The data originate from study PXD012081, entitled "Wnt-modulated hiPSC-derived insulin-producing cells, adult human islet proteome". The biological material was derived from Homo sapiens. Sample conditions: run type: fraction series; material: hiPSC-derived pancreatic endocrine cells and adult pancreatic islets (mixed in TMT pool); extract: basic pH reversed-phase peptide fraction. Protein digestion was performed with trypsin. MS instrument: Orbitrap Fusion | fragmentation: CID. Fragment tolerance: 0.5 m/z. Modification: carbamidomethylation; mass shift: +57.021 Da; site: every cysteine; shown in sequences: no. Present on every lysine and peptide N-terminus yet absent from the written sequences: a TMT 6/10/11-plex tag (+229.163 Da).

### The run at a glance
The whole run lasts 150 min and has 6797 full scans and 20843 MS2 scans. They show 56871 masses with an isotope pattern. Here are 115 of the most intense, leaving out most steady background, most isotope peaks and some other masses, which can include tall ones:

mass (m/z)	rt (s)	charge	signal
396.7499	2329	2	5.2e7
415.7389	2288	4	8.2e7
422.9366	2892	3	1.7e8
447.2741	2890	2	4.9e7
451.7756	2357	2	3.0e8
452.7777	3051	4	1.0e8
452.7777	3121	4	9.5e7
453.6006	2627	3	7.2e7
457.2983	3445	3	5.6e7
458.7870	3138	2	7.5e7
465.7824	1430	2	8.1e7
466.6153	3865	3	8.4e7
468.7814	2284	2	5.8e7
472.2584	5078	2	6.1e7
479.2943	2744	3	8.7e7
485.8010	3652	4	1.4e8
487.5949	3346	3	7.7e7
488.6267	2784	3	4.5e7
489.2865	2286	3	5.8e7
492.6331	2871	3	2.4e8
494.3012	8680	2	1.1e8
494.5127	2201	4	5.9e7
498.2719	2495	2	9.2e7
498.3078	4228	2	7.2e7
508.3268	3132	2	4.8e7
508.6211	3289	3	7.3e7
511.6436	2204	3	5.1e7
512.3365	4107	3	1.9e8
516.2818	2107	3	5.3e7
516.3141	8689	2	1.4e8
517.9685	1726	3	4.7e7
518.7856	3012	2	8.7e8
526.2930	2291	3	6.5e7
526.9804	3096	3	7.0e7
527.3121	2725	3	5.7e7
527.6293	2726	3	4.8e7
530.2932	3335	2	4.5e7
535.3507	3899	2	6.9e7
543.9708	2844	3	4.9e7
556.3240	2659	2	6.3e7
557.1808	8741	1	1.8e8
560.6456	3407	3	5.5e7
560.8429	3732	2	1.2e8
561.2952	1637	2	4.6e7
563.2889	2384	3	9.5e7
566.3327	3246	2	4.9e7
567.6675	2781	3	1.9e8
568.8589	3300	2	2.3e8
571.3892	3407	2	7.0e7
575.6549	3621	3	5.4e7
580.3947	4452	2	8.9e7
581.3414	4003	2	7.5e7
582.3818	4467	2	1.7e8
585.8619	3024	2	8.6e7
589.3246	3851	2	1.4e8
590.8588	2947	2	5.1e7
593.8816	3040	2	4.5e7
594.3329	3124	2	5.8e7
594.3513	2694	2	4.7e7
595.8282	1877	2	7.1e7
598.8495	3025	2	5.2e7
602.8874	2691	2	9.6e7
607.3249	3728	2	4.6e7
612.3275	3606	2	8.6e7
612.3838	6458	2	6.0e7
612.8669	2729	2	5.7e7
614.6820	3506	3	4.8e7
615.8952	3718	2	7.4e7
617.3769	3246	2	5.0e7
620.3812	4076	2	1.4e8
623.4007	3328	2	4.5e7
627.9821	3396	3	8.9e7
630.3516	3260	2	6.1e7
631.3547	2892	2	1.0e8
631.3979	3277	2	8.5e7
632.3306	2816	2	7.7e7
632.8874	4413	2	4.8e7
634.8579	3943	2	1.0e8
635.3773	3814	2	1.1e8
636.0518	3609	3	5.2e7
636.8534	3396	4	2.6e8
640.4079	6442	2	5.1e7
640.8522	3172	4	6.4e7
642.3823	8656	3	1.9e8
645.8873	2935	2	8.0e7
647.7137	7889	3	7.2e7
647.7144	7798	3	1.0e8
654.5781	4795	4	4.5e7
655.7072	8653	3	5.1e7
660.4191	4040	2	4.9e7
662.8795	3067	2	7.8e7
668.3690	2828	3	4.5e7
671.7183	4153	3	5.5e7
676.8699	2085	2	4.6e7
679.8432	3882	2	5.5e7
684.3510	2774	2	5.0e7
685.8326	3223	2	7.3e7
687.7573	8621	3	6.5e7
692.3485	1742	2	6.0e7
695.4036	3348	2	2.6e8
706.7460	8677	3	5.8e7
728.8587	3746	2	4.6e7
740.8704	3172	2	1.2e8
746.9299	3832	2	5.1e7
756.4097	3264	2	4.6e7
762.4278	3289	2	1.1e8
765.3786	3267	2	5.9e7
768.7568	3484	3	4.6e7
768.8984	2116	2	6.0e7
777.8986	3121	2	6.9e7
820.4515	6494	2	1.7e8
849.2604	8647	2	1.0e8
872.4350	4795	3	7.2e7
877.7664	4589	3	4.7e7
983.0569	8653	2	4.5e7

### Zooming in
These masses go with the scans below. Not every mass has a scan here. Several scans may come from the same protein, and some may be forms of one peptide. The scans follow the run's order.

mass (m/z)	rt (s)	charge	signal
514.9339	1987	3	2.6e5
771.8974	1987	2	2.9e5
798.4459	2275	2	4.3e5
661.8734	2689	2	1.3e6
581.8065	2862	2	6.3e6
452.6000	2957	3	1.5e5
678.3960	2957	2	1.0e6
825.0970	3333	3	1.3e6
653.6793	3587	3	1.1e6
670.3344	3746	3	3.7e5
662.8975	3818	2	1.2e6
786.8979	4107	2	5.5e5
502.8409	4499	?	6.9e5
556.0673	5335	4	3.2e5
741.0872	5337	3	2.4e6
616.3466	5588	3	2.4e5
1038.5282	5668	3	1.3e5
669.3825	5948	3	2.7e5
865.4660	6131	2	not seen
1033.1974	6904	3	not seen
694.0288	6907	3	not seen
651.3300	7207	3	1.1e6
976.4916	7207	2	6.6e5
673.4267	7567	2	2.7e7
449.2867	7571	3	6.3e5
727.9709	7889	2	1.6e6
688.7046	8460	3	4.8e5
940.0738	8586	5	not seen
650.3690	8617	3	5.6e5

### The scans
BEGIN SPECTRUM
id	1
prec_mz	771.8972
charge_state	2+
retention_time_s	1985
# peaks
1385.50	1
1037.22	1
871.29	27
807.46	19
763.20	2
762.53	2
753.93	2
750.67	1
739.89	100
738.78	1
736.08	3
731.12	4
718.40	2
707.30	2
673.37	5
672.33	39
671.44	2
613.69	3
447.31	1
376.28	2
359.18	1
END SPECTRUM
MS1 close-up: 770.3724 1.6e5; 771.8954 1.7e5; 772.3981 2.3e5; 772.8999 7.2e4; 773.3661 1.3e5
Ions assigned: 376.28 [y1 +K], 447.31 [y2 +A], 672.33 [y4 +PQ], 871.29 [b5], 673.37 [y4 isotope]
Proposed peptide: EM(+15.99)SYDPQAK, probability 99%

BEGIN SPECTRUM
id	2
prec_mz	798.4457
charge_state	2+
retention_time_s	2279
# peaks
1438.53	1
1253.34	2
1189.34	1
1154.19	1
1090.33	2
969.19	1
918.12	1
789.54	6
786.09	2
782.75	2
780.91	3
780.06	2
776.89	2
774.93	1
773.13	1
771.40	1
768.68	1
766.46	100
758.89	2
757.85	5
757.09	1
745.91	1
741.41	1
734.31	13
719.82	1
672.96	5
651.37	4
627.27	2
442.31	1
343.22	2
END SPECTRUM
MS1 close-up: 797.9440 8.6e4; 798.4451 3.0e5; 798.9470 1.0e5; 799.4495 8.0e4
Ions assigned: 343.22 [b1 +I], 789.54 [prec-H2O^2+]
Proposed peptide: IVGQNSGTSM(+15.99)K, probability 90%

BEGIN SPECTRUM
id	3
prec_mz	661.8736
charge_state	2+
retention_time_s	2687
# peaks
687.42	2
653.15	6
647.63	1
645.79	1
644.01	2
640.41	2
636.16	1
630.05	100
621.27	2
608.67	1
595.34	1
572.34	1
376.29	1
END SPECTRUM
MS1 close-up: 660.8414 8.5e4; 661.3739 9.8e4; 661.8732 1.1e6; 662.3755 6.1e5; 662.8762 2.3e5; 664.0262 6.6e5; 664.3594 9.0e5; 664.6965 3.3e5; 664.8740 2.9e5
Ions assigned: 653.15 [prec-H2O^2+]
Proposed peptide: DNVEM(+15.99)IK, probability 70%; else other, probability 30%

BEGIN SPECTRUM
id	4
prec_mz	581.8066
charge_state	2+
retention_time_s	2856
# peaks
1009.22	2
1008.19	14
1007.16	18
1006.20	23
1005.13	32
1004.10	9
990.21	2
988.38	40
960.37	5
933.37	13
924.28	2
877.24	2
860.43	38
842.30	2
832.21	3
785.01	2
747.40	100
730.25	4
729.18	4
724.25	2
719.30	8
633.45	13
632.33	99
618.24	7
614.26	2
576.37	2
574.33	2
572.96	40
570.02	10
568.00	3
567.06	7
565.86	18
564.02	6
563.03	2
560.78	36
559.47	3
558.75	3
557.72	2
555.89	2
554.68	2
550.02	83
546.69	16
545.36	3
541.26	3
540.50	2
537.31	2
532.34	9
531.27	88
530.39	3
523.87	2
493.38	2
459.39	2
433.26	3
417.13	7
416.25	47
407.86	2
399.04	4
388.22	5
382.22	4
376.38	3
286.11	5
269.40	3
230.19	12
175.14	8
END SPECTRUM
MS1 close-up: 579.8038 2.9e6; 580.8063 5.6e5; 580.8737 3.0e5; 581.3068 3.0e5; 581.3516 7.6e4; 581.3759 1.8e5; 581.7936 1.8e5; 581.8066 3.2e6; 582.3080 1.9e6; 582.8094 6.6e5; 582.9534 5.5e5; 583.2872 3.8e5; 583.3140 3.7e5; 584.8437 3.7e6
Ions assigned: 175.14 [y1 +R], 545.36 [y4 +ELQ], 632.33 [y5 +S], 747.40 [y6 +D], 531.27 [b2 +WD], 618.24 [b3 +S], 860.43 [b5 +EL], 988.38 [b6 +Q], 286.11 [y2-NH3], 614.26 [y5-H2O], 388.22 [a1], 719.30 [a4], 416.25 [y3 or b1], 572.96 [prec-H2O^2+], 532.34 [b2 isotope], 633.45 [y5 isotope]
Proposed peptide: WDSELQR, probability 99%

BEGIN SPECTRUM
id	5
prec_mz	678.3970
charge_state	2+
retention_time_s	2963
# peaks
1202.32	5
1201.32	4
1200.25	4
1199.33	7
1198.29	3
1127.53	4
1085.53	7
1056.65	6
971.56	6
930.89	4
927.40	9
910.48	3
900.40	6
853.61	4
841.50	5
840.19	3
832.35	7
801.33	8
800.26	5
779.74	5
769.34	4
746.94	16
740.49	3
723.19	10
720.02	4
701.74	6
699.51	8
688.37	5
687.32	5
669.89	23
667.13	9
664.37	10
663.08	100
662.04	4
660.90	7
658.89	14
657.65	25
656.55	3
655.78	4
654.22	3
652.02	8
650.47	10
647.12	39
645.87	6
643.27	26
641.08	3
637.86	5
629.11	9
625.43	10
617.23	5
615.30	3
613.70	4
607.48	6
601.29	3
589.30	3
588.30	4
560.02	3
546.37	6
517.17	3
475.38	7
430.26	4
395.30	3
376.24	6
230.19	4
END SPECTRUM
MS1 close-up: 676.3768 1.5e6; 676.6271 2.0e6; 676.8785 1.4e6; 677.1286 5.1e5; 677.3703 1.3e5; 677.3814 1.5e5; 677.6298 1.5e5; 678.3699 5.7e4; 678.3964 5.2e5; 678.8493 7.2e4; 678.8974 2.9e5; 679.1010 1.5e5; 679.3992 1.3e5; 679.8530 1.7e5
Ions assigned: 430.26 [b2 +AE], 517.17 [b3 +S], 588.30 [b4 +A], 687.32 [b5 +V], 1056.65 [a9]
Proposed peptide: AESAVIVANPR, probability 90%

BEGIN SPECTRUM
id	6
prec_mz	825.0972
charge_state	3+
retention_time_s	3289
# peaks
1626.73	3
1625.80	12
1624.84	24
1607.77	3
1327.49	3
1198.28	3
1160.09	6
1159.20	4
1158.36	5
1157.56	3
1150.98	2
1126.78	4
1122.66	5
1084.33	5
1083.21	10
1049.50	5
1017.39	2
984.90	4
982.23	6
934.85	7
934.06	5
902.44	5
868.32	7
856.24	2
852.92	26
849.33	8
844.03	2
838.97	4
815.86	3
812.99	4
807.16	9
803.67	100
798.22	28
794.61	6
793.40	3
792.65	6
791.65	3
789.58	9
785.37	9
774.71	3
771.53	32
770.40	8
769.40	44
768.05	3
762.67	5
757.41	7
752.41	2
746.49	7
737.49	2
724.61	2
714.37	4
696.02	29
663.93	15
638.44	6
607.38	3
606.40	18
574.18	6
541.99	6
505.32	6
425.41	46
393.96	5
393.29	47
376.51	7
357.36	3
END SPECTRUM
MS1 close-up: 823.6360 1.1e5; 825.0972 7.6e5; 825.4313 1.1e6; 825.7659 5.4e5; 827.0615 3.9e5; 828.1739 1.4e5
Ions assigned: 505.32 [y2 +EK], 606.40 [y3 +T], 769.40 [y4 +Y], 868.32 [y5 +V], 1327.49 [y9], 1624.84 [y12 +PAE], 812.99 [y12^2+], 849.33 [b3 +KM(+15.99)D], 425.41 [b3^2+], 1017.39 [b5 +PA], 638.44 [b7^2+ +EE], 696.02 [b8^2+ +D], 746.49 [b9^2+ +T], 803.67 [b10^2+ +N], 852.92 [b11^2+ +V], 984.90 [b13^2+ +YT], 1049.50 [b14^2+ +E], 752.41 [y4-NH3], 1607.77 [y12-NH3], 607.38 [y3 isotope], 770.40 [y4 isotope], 1625.80 [y12 isotope]
Proposed peptide: KM(+15.99)DPAEEDTNVYTEK, probability 99%

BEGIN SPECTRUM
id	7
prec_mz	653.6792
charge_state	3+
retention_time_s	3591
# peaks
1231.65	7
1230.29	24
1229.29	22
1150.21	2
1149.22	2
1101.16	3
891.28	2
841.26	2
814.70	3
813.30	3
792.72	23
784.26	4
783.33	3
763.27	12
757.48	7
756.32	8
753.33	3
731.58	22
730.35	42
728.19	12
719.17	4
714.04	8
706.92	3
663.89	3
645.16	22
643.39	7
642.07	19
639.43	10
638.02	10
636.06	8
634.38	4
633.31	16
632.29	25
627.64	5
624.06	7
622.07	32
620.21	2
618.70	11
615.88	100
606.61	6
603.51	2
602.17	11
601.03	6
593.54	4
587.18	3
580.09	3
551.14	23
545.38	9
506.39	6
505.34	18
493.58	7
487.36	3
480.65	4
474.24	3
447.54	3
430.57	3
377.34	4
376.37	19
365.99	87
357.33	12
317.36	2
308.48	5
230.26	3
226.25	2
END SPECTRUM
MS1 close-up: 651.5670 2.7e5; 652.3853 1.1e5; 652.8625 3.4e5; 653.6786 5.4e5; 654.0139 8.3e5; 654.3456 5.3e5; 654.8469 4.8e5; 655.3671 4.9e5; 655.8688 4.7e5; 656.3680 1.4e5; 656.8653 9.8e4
Ions assigned: 376.37 [y1 +K], 505.34 [y2 +E], 730.35 [y4 +PQ], 365.99 [y4^2+], 545.38 [y7^2+ +DDE], 602.17 [y9^2+ +GG], 643.39 [b3 +HLY], 756.32 [b4 +I], 813.30 [b5 +G], 551.14 [b8^2+ +GDD], 1229.29 [b9 +E], 663.89 [b10^2+ +P], 728.19 [b11^2+ +Q], 792.72 [b12^2+ +E], 377.34 [y1 isotope], 506.39 [y2 isotope]
Proposed peptide: HLYIGGDDEPQEK, probability 99%

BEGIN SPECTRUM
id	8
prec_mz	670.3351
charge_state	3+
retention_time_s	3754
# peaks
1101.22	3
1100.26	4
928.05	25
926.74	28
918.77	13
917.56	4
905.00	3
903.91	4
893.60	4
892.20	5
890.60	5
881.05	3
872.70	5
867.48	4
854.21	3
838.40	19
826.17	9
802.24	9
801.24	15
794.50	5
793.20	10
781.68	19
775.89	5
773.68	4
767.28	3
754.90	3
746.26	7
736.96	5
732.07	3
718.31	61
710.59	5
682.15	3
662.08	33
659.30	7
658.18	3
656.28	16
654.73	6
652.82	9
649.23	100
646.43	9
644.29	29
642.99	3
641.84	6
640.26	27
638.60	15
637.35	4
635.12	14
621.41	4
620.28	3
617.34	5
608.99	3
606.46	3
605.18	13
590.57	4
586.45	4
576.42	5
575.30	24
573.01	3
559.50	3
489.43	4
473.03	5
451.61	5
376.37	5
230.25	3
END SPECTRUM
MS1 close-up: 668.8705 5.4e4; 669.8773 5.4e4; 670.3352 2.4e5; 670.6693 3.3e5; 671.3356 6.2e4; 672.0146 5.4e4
Ions assigned: 801.24 [y7], 608.99 [y10^2+ +VCR], 718.31 [y12^2+ +AF], 826.17 [y14^2+ +TD], 575.30 [b3 +ETD], 646.43 [b4 +A], 793.20 [b5 +F], 605.18 [b8^2+ +VCR], 781.68 [b12^2+], 838.40 [b13^2+ +L], 644.29 [b9-H2O^2+], 576.42 [b3 isotope], 802.24 [y7 isotope]
Proposed peptide: ETDAFVCRPNAALCR, probability 99%

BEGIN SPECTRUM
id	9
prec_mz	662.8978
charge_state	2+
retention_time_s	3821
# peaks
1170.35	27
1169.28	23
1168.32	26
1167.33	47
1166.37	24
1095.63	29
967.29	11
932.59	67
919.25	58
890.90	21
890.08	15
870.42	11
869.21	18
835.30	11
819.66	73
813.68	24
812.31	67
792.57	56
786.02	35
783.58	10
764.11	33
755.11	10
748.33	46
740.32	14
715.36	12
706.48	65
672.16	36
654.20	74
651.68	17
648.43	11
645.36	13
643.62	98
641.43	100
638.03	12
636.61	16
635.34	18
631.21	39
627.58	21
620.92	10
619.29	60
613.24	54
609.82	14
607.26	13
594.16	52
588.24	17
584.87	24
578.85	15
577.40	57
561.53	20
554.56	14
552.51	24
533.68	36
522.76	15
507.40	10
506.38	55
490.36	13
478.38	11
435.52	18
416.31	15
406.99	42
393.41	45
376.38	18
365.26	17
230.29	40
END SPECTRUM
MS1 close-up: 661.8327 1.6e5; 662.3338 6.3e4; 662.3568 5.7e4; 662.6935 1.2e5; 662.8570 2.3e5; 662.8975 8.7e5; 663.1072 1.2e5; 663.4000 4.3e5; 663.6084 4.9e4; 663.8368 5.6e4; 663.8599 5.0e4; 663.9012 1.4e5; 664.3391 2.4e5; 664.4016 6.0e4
Ions assigned: 376.38 [y1 +K], 490.36 [y2 +N], 577.40 [y3 +S], 706.48 [y4 +E], 819.66 [y5 +I], 932.59 [y6 +L], 393.41 [b1 +Y], 506.38 [b2 +L], 619.29 [b3 +I], 748.33 [b4 +E], 365.26 [a1], 478.38 [a2], 654.20 [prec-H2O^2+], 507.40 [b2 isotope]
Proposed peptide: YLIESNK, probability 99%

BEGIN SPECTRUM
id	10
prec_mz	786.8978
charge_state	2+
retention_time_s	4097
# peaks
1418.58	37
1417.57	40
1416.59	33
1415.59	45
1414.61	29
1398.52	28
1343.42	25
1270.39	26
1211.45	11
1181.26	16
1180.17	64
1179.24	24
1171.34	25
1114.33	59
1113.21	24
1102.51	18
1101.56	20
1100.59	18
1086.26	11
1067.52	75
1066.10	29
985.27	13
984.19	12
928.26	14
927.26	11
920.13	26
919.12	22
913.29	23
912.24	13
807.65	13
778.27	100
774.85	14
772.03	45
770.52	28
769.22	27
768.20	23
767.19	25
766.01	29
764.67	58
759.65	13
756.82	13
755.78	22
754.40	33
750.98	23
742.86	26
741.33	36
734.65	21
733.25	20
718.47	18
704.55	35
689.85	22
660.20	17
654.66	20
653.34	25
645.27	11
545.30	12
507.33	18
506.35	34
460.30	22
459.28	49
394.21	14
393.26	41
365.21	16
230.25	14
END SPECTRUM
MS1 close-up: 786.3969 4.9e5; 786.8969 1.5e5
Ions assigned: 459.28 [y4], 645.27 [y6 +GE], 393.26 [b1 +Y], 506.35 [b2 +L], 653.34 [b3 +F], 365.21 [a1], 778.27 [prec-NH3^2+], 394.21 [b1 isotope]
Proposed peptide: YLFNCGEGVQR as its M+1 isotope, probability 50%; else other, probability 50%

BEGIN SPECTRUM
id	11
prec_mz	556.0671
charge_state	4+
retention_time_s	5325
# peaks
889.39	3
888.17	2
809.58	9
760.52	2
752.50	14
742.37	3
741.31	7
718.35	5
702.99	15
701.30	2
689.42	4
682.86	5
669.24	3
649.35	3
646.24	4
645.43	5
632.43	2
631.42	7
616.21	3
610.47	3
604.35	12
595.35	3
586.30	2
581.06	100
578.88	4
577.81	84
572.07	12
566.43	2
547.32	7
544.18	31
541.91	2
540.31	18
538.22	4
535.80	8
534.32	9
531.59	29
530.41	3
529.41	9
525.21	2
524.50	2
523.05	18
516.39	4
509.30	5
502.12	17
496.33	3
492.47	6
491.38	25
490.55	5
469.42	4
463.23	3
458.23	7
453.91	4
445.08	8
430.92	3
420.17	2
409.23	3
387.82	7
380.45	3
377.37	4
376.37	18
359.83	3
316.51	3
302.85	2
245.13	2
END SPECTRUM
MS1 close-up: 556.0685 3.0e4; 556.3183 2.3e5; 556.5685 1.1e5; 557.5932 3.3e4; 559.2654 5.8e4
Ions assigned: 376.37 [y1 +K], 491.38 [y2 +D], 604.35 [y3 +L], 718.35 [y4 +N], 531.59 [y7^2+ +PM(+15.99)V], 689.42 [b5], 581.06 [b7^2+ +NK], 702.99 [b9^2+ +PM(+15.99)], 752.50 [b10^2+ +V], 809.58 [b11^2+ +N], 544.18 [y10-H2O^3+], 572.07 [b7-H2O^2+], 377.37 [y1 isotope], 492.47 [y2 isotope]
Proposed peptide: GLSSDNKPM(+15.99)VNLDK, probability 99%

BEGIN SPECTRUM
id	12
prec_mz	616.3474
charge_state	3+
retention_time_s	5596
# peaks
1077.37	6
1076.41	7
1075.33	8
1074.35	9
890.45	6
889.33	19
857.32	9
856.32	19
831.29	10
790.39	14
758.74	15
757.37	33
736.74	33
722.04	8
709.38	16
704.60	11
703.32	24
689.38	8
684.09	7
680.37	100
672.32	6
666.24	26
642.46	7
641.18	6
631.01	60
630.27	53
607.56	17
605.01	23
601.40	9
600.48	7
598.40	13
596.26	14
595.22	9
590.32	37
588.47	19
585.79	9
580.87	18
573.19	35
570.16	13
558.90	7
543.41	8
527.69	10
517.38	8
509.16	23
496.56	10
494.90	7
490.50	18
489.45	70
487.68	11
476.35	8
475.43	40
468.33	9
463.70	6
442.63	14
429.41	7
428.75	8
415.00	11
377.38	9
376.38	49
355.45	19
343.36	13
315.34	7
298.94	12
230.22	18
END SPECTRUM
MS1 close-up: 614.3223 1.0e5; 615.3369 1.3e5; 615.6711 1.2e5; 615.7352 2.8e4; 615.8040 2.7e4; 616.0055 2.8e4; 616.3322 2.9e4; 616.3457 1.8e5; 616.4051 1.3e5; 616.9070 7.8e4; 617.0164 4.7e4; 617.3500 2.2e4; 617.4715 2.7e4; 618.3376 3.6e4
Ions assigned: 376.38 [y1 +K], 489.45 [y2 +L], 588.47 [y3 +V], 703.32 [y4 +D], 496.56 [y6^2+ +CQ], 570.16 [y7^2+ +F], 468.33 [b2 +TH], 596.26 [b3 +Q], 298.94 [b3^2+], 709.38 [b4 +L], 355.45 [b4^2+], 856.32 [b5 +F], 428.75 [b5^2+], 509.16 [b6^2+ +C], 573.19 [b7^2+ +Q], 630.27 [b8^2+ +D], 736.74 [b10^2+ +VL], 377.38 [y1 isotope], 490.50 [y2 isotope], 857.32 [b5 isotope]
Proposed peptide: THQLFCQDVLK, probability 99%

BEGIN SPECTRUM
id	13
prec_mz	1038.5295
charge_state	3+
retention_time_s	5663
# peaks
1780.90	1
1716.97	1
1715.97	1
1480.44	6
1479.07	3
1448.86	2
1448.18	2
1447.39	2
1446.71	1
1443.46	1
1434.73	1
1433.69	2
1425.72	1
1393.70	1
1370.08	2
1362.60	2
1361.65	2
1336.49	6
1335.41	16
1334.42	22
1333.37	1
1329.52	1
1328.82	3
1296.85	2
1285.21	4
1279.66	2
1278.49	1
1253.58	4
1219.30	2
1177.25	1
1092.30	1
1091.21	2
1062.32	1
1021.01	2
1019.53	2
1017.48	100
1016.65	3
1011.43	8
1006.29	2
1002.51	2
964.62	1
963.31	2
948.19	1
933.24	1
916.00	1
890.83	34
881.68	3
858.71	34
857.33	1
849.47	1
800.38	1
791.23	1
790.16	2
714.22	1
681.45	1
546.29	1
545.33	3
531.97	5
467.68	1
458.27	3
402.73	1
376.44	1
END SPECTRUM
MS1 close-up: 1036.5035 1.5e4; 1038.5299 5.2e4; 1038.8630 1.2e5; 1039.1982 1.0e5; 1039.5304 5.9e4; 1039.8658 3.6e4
Ions assigned: 531.97 [y5^2+], 890.83 [y11^2+], 1285.21 [y18^2+], 1328.82 [y19^2+ +S], 458.27 [b2 +VE], 545.33 [b3 +S], 1017.48 [b16-H2O^2+], 1334.42 [b10 or b19^2+], 546.29 [b3 isotope]
Proposed peptide: VESPGTYQQDPWAM(+15.99)TDEEKAK, probability 99%

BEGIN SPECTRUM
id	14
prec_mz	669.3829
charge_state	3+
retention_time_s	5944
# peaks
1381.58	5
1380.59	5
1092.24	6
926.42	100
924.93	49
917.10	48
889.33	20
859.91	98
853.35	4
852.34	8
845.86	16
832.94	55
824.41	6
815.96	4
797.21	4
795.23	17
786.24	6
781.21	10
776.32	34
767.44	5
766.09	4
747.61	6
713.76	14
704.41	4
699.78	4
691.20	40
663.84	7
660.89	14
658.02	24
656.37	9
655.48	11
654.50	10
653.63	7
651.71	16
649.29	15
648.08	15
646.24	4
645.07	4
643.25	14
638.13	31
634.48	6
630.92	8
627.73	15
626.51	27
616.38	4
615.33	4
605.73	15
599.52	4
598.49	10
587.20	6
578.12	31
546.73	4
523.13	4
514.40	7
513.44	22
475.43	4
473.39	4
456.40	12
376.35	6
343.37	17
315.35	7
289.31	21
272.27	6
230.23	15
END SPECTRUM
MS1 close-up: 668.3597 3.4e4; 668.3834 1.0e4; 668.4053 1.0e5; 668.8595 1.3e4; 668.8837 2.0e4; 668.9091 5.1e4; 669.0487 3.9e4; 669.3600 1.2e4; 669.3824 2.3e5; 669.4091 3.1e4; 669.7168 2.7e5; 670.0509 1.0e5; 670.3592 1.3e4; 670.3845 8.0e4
Ions assigned: 289.31 [y2 +NR], 578.12 [y7^2+], 1380.59 [y9 +PE], 691.20 [y9^2+], 747.61 [y10^2+ +I], 776.32 [y11^2+ +G], 832.94 [y12^2+ +I], 343.37 [b1 +L], 456.40 [b2 +I], 513.44 [b3 +G], 626.51 [b4 +I], 605.73 [b7^2+ +PEK], 713.76 [b9^2+ +ES], 795.23 [b10^2+ +Y], 859.91 [b11^2+ +E], 272.27 [y2-NH3], 786.24 [b10-H2O^2+], 315.35 [a1], 598.49 [a4], 514.40 [b3 isotope], 1381.58 [y9 isotope]
Proposed peptide: LIGIPEKESYENR, probability 99%

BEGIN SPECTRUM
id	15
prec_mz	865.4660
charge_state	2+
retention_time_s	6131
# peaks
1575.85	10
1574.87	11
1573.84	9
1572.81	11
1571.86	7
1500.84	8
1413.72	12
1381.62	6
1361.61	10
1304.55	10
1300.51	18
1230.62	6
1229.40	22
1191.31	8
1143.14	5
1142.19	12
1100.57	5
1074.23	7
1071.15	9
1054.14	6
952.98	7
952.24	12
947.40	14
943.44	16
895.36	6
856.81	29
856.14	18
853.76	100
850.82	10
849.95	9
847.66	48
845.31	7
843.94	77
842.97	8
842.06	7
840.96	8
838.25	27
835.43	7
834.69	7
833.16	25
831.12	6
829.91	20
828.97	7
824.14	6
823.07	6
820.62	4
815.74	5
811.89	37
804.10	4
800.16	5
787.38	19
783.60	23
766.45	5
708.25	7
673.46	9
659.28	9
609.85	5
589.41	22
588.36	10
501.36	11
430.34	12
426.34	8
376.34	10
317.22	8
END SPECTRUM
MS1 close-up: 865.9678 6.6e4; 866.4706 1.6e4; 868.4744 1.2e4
Ions assigned: 426.34 [y4], 783.60 [y7 +PFL], 943.44 [y8 +C], 1229.40 [y11 +SAQ], 1300.51 [y12 +A], 1413.72 [y13 +L], 317.22 [b1 +S], 430.34 [b2 +L], 501.36 [b3 +A], 588.36 [b4 +S], 659.28 [b5 +A], 787.38 [b6 +Q], 947.40 [b7 +C], 1191.31 [b9 +PF], 1304.55 [b10 +L], 1361.61 [b11 +G], 766.45 [y7-NH3]
Proposed peptide: SLASAQCPFLGPPR, probability 99%

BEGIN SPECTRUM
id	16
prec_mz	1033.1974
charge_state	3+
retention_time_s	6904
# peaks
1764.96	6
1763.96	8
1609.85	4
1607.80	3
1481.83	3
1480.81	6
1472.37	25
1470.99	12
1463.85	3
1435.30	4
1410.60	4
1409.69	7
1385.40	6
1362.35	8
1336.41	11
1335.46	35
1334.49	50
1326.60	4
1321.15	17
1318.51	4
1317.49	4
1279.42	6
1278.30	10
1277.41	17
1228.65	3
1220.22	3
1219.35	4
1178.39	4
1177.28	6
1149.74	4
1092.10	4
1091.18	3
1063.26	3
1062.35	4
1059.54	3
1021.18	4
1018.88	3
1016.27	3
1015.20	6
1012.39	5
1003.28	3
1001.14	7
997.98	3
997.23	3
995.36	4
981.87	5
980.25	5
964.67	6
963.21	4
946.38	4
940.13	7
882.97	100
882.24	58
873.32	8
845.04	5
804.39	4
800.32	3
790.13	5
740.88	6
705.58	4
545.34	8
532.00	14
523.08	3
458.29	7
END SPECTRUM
Compared with scan 13, the neutral mass is about 16.00 Da lighter. Recurring here: scan 13's b2, b3 and y5^2+. Moved by the same mass, divided by the ion's charge: that scan's y11^2+ to 882.97, y18^2+ to 1277.41, y19^2+ to 1321.15.
Ions assigned: 532.00 [y5^2+], 1409.69 [y8 +MTD], 705.58 [y8^2+], 1480.81 [y9 +A], 740.88 [y9^2+], 1763.96 [y11 +PW], 882.97 [y11^2+], 940.13 [y12^2+ +D], 1149.74 [y15^2+ +YQQ], 1228.65 [y17^2+ +GT], 1277.41 [y18^2+ +P], 1321.15 [y19^2+ +S], 1385.40 [y20^2+ +E], 458.29 [b2 +VE], 545.34 [b3 +S], 1334.49 [b10], 845.04 [b13^2+ +PWA], 1463.85 [y9-NH3], 873.32 [y11-H2O^2+], 1335.46 [b10 isotope], 1410.60 [y8 isotope], 1481.83 [y9 isotope], 1764.96 [y11 isotope]
Proposed peptide: VESPGTYQQDPWAMTDEEKAK, probability 99%

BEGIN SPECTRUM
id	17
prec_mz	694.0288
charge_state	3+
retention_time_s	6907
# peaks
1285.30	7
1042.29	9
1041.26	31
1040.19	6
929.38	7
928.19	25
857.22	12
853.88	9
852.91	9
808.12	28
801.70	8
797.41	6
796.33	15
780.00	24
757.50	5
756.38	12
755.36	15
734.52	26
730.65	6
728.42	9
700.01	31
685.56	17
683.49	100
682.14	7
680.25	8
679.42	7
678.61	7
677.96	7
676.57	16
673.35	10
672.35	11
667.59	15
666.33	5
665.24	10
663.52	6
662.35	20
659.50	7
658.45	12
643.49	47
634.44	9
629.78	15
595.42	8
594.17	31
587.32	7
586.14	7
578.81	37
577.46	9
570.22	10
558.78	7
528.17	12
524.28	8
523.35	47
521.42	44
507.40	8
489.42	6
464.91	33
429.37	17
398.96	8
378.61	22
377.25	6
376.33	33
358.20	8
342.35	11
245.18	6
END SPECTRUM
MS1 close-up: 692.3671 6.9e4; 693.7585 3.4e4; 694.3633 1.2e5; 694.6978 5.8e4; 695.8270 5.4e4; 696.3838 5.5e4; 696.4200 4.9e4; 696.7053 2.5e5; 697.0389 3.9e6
Ions assigned: none made
Proposed peptide: unknown

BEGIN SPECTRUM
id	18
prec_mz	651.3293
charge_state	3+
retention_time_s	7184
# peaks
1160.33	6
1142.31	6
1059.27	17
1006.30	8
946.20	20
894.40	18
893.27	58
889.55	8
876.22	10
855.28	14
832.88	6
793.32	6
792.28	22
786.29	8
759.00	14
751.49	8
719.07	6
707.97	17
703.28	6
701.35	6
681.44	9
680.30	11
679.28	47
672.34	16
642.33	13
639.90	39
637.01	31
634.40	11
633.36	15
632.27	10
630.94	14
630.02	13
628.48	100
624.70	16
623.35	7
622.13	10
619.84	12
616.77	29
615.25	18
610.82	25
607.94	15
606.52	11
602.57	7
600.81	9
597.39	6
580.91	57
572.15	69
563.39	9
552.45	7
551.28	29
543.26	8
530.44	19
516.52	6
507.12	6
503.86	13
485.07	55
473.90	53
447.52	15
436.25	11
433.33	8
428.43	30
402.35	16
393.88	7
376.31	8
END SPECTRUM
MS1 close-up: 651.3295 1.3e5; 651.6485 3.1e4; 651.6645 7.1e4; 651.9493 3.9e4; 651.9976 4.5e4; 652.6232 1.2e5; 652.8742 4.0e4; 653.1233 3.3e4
Ions assigned: 436.25 [y3 +FNR], 551.28 [y4 +D], 679.28 [y5 +Q], 792.28 [y6 +L], 893.27 [y7 +T], 447.52 [y7^2+], 1006.30 [y8 +I], 503.86 [y8^2+], 543.26 [b3 +EAL], 672.34 [b4 +E], 786.29 [b5 +N], 946.20 [b6 +C], 473.90 [b6^2+], 1059.27 [b7 +I], 530.44 [b7^2+], 1160.33 [b8 +T], 580.91 [b8^2+], 637.01 [b9^2+ +L], 701.35 [b10^2+ +Q], 759.00 [b11^2+ +D], 889.55 [b13^2+ +FN], 628.48 [b9-H2O^2+], 552.45 [y4 isotope], 680.30 [y5 isotope], 793.32 [y6 isotope], 894.40 [y7 isotope]
Proposed peptide: EALENCITLQDFNR, probability 99%

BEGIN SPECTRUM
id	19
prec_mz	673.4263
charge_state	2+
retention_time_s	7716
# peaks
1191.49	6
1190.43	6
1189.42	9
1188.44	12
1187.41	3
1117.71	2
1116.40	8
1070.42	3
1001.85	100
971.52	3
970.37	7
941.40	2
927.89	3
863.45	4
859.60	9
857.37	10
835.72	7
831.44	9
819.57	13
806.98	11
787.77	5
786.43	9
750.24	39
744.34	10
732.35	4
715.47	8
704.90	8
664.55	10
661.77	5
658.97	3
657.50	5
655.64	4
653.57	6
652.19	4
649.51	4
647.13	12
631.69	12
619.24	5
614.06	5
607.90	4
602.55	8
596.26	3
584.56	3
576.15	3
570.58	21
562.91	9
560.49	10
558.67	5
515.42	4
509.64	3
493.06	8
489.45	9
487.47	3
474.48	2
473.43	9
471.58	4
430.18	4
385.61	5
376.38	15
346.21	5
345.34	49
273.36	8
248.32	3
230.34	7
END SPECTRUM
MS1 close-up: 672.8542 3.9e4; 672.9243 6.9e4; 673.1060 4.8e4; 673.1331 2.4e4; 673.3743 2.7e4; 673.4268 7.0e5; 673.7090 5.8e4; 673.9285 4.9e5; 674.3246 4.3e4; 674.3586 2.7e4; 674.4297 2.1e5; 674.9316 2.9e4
Ions assigned: 376.38 [y1 +K], 489.45 [y2 +L], 602.55 [y3 +L], 859.60 [y5 +EQ], 487.47 [b3 +TVG], 744.34 [b5 +EQ], 584.56 [y3-H2O], 664.55 [prec-H2O^2+]
Proposed peptide: TVGEQLLK, probability 85%; else EQTRLLK, probability 5%
The fragments do not clearly separate these candidates.

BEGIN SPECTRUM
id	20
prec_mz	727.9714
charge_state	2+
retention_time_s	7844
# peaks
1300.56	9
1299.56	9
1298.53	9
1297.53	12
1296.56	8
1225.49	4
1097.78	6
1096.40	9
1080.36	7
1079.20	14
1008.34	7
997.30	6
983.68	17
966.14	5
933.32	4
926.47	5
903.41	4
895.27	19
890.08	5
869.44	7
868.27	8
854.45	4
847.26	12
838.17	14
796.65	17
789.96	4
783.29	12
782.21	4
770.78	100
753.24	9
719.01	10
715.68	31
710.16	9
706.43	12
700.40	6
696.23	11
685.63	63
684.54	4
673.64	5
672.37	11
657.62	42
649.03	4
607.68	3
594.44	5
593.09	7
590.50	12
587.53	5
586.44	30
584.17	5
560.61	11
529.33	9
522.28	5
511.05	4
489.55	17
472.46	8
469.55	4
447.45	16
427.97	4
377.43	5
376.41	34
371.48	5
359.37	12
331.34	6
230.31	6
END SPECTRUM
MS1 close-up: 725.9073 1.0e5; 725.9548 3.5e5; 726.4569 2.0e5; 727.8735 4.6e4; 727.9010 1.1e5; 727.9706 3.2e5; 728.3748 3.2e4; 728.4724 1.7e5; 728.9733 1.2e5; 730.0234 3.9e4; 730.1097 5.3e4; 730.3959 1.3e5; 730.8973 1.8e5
Ions assigned: 376.41 [y1 +K], 447.45 [y2 +A], 560.61 [y3 +I], 673.64 [y4 +I], 770.78 [y5 +P], 983.68 [y8 +GGV], 359.37 [b1 +E], 472.46 [b2 +L], 529.33 [b3 +G], 586.44 [b4 +G], 685.63 [b5 +V], 331.34 [a1], 719.01 [prec-H2O^2+], 377.43 [y1 isotope], 587.53 [b4 isotope]
Proposed peptide: ELGGVPIIAK, probability 99%

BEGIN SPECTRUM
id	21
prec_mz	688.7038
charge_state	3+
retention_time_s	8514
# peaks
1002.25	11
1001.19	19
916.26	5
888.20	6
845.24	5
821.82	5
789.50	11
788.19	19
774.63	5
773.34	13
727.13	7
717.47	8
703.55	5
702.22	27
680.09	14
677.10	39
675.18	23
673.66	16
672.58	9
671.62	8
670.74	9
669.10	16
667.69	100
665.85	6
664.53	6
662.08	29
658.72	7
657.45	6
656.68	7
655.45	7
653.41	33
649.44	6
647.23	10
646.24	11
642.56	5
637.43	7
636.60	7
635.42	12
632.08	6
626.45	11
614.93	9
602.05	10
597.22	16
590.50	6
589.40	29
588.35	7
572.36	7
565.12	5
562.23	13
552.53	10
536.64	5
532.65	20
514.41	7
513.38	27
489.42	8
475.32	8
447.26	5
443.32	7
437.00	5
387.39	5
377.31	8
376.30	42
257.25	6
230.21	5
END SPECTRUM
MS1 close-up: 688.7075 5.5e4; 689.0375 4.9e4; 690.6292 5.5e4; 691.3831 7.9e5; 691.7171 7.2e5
Ions assigned: 376.30 [y1 +K], 513.38 [y2 +H], 257.25 [y2^2+], 626.45 [y3 +I], 387.39 [y4^2+ +F], 632.08 [y8^2+], 443.32 [b2 +VN], 655.45 [b4 +PD], 646.24 [b9^2+], 377.31 [y1 isotope], 514.41 [y2 isotope]
Proposed peptide: VNPDM(+15.99)NFEVFIHK, probability 90%

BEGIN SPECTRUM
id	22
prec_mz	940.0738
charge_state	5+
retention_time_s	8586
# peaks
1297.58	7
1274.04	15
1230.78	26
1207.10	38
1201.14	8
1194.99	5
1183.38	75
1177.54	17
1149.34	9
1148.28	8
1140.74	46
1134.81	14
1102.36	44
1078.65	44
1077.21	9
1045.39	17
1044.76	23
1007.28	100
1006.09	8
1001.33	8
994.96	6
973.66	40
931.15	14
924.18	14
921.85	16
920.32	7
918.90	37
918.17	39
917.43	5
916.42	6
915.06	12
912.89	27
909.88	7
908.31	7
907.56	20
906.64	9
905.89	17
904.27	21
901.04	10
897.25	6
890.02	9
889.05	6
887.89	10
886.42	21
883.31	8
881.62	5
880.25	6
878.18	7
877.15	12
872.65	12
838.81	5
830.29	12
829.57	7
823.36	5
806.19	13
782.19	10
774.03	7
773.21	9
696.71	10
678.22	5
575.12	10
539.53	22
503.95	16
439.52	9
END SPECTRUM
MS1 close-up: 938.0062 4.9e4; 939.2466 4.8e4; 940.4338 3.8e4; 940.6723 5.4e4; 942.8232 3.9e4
Ions assigned: 872.65 [y17^3+], 973.66 [y20^3+ +TTT], 1007.28 [y21^3+ +T], 1078.65 [y23^3+ +TL], 1102.36 [y24^3+ +A], 1140.74 [y25^3+ +D], 1183.38 [y26^3+ +Q], 1207.10 [y27^3+ +A], 1230.78 [y28^3+ +A], 1274.04 [y29^3+ +E], 1297.58 [y30^3+ +A], 678.22 [b4], 806.19 [b5 +Q]
Proposed peptide: EFGDQAEAAQDATLTTTTFQNEDEKNKEVYM(+15.99)TPLR as its M+1 isotope, probability 75%; else EFGDQAEAAQDATLTTTTFQNEDEKNKEVYMTP(+15.99)LR as its M+1 isotope, probability 5%; else other, probability 20%
The peaks do not settle the modification site.

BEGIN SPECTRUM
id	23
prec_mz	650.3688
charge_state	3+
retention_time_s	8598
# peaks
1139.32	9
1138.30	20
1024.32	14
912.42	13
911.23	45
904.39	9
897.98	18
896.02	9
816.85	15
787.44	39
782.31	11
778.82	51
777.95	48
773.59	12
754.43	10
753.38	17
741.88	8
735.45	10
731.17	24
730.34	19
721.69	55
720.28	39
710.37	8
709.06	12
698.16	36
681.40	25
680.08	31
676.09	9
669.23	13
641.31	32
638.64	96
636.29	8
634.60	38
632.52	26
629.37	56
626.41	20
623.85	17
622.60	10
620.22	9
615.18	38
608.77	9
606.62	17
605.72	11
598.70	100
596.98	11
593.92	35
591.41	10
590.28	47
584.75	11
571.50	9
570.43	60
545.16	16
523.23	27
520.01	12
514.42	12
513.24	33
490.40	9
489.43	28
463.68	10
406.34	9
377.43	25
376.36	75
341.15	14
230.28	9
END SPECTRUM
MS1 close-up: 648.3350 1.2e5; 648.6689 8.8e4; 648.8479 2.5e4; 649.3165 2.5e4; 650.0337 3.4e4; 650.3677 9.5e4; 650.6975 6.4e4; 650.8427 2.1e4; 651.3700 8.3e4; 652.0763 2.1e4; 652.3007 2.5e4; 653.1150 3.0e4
Ions assigned: 376.36 [y1 +K], 513.24 [y2 +H], 570.43 [y3 +G], 698.16 [y4 +Q], 406.34 [y5^2+ +I], 463.68 [y6^2+ +N], 520.01 [y7^2+ +L], 584.75 [y8^2+ +E], 669.23 [b3 +FYE], 782.31 [b4 +L], 911.23 [b5 +E], 626.41 [b8^2+ +LNI], 641.31 [a3 or y9^2+], 681.40 [y4-NH3 or b9-H2O^2+], 377.43 [y1 isotope], 514.42 [y2 isotope], 571.50 [y3 isotope], 912.42 [b5 isotope]
Proposed peptide: FYELELNIQGHK, probability 99%

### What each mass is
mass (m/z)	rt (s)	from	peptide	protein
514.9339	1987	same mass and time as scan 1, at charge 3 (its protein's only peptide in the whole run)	EM(+15.99)SYDPQAK	DHX34 (rests on one peptide)
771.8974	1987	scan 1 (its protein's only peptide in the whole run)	EM(+15.99)SYDPQAK	DHX34 (rests on one peptide)
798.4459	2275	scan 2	IVGQNSGTSM(+15.99)K	THNSL1
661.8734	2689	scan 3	DNVEM(+15.99)IK (uncertain)	PLA2G6 (or a close relative), if the peptide is right
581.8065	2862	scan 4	WDSELQR	PIGT
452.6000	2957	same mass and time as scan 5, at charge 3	AESAVIVANPR	RTN4
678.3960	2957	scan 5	AESAVIVANPR	RTN4
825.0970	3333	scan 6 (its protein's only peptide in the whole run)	KM(+15.99)DPAEEDTNVYTEK	SDC2 (rests on one peptide)
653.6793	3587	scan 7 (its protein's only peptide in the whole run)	HLYIGGDDEPQEK	LIG4 (rests on one peptide)
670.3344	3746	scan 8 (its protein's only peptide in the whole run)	ETDAFVCRPNAALCR	CKAP2 (rests on one peptide)
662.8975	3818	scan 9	YLIESNK	UGGT2
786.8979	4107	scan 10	YLFNCGEGVQR as its M+1 isotope (uncertain)	ELAC2, if the peptide is right
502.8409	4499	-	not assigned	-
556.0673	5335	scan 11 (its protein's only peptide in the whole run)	GLSSDNKPM(+15.99)VNLDK	SARNP (rests on one peptide)
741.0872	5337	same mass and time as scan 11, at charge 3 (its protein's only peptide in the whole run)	GLSSDNKPM(+15.99)VNLDK	SARNP (rests on one peptide)
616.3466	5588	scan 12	THQLFCQDVLK	UGGT2
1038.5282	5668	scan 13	VESPGTYQQDPWAM(+15.99)TDEEKAK	AIP
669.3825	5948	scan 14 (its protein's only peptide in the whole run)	LIGIPEKESYENR	L1TD1 (rests on one peptide)
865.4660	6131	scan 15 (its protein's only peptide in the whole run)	SLASAQCPFLGPPR	SPOP (rests on one peptide)
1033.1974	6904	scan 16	VESPGTYQQDPWAMTDEEKAK	AIP
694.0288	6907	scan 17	not assigned	-
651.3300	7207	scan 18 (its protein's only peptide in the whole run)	EALENCITLQDFNR	NCAPG (rests on one peptide)
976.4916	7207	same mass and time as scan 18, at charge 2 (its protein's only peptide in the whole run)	EALENCITLQDFNR	NCAPG (rests on one peptide)
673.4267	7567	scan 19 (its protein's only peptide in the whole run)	TVGEQLLK	RIC1 (rests on one peptide)
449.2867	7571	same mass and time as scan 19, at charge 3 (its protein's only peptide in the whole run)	TVGEQLLK	RIC1 (rests on one peptide)
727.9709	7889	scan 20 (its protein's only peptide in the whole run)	ELGGVPIIAK	ARMCX1 (rests on one peptide)
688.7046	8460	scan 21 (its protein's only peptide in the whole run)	VNPDM(+15.99)NFEVFIHK	RRAGC (rests on one peptide)
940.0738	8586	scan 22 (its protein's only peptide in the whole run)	EFGDQAEAAQDATLTTTTFQNEDEKNKEVYM(+15.99)TPLR as its M+1 isotope (site uncertain)	NCAPG (rests on one peptide)
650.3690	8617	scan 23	FYELELNIQGHK	USP48

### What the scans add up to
- Scans 9 and 12: 2 peptides of UDP-glucose:glycoprotein glucosyltransferase 2 (UGGT2, Q9NYU1). These scans cover residues 293-299 and 855-865 of its 1516 residues.
- Scans 18 and 22: 2 peptides of Condensin complex subunit 3 (NCAPG, Q9BPX3). These scans cover residues 504-517 and 900-934 of its 1015 residues.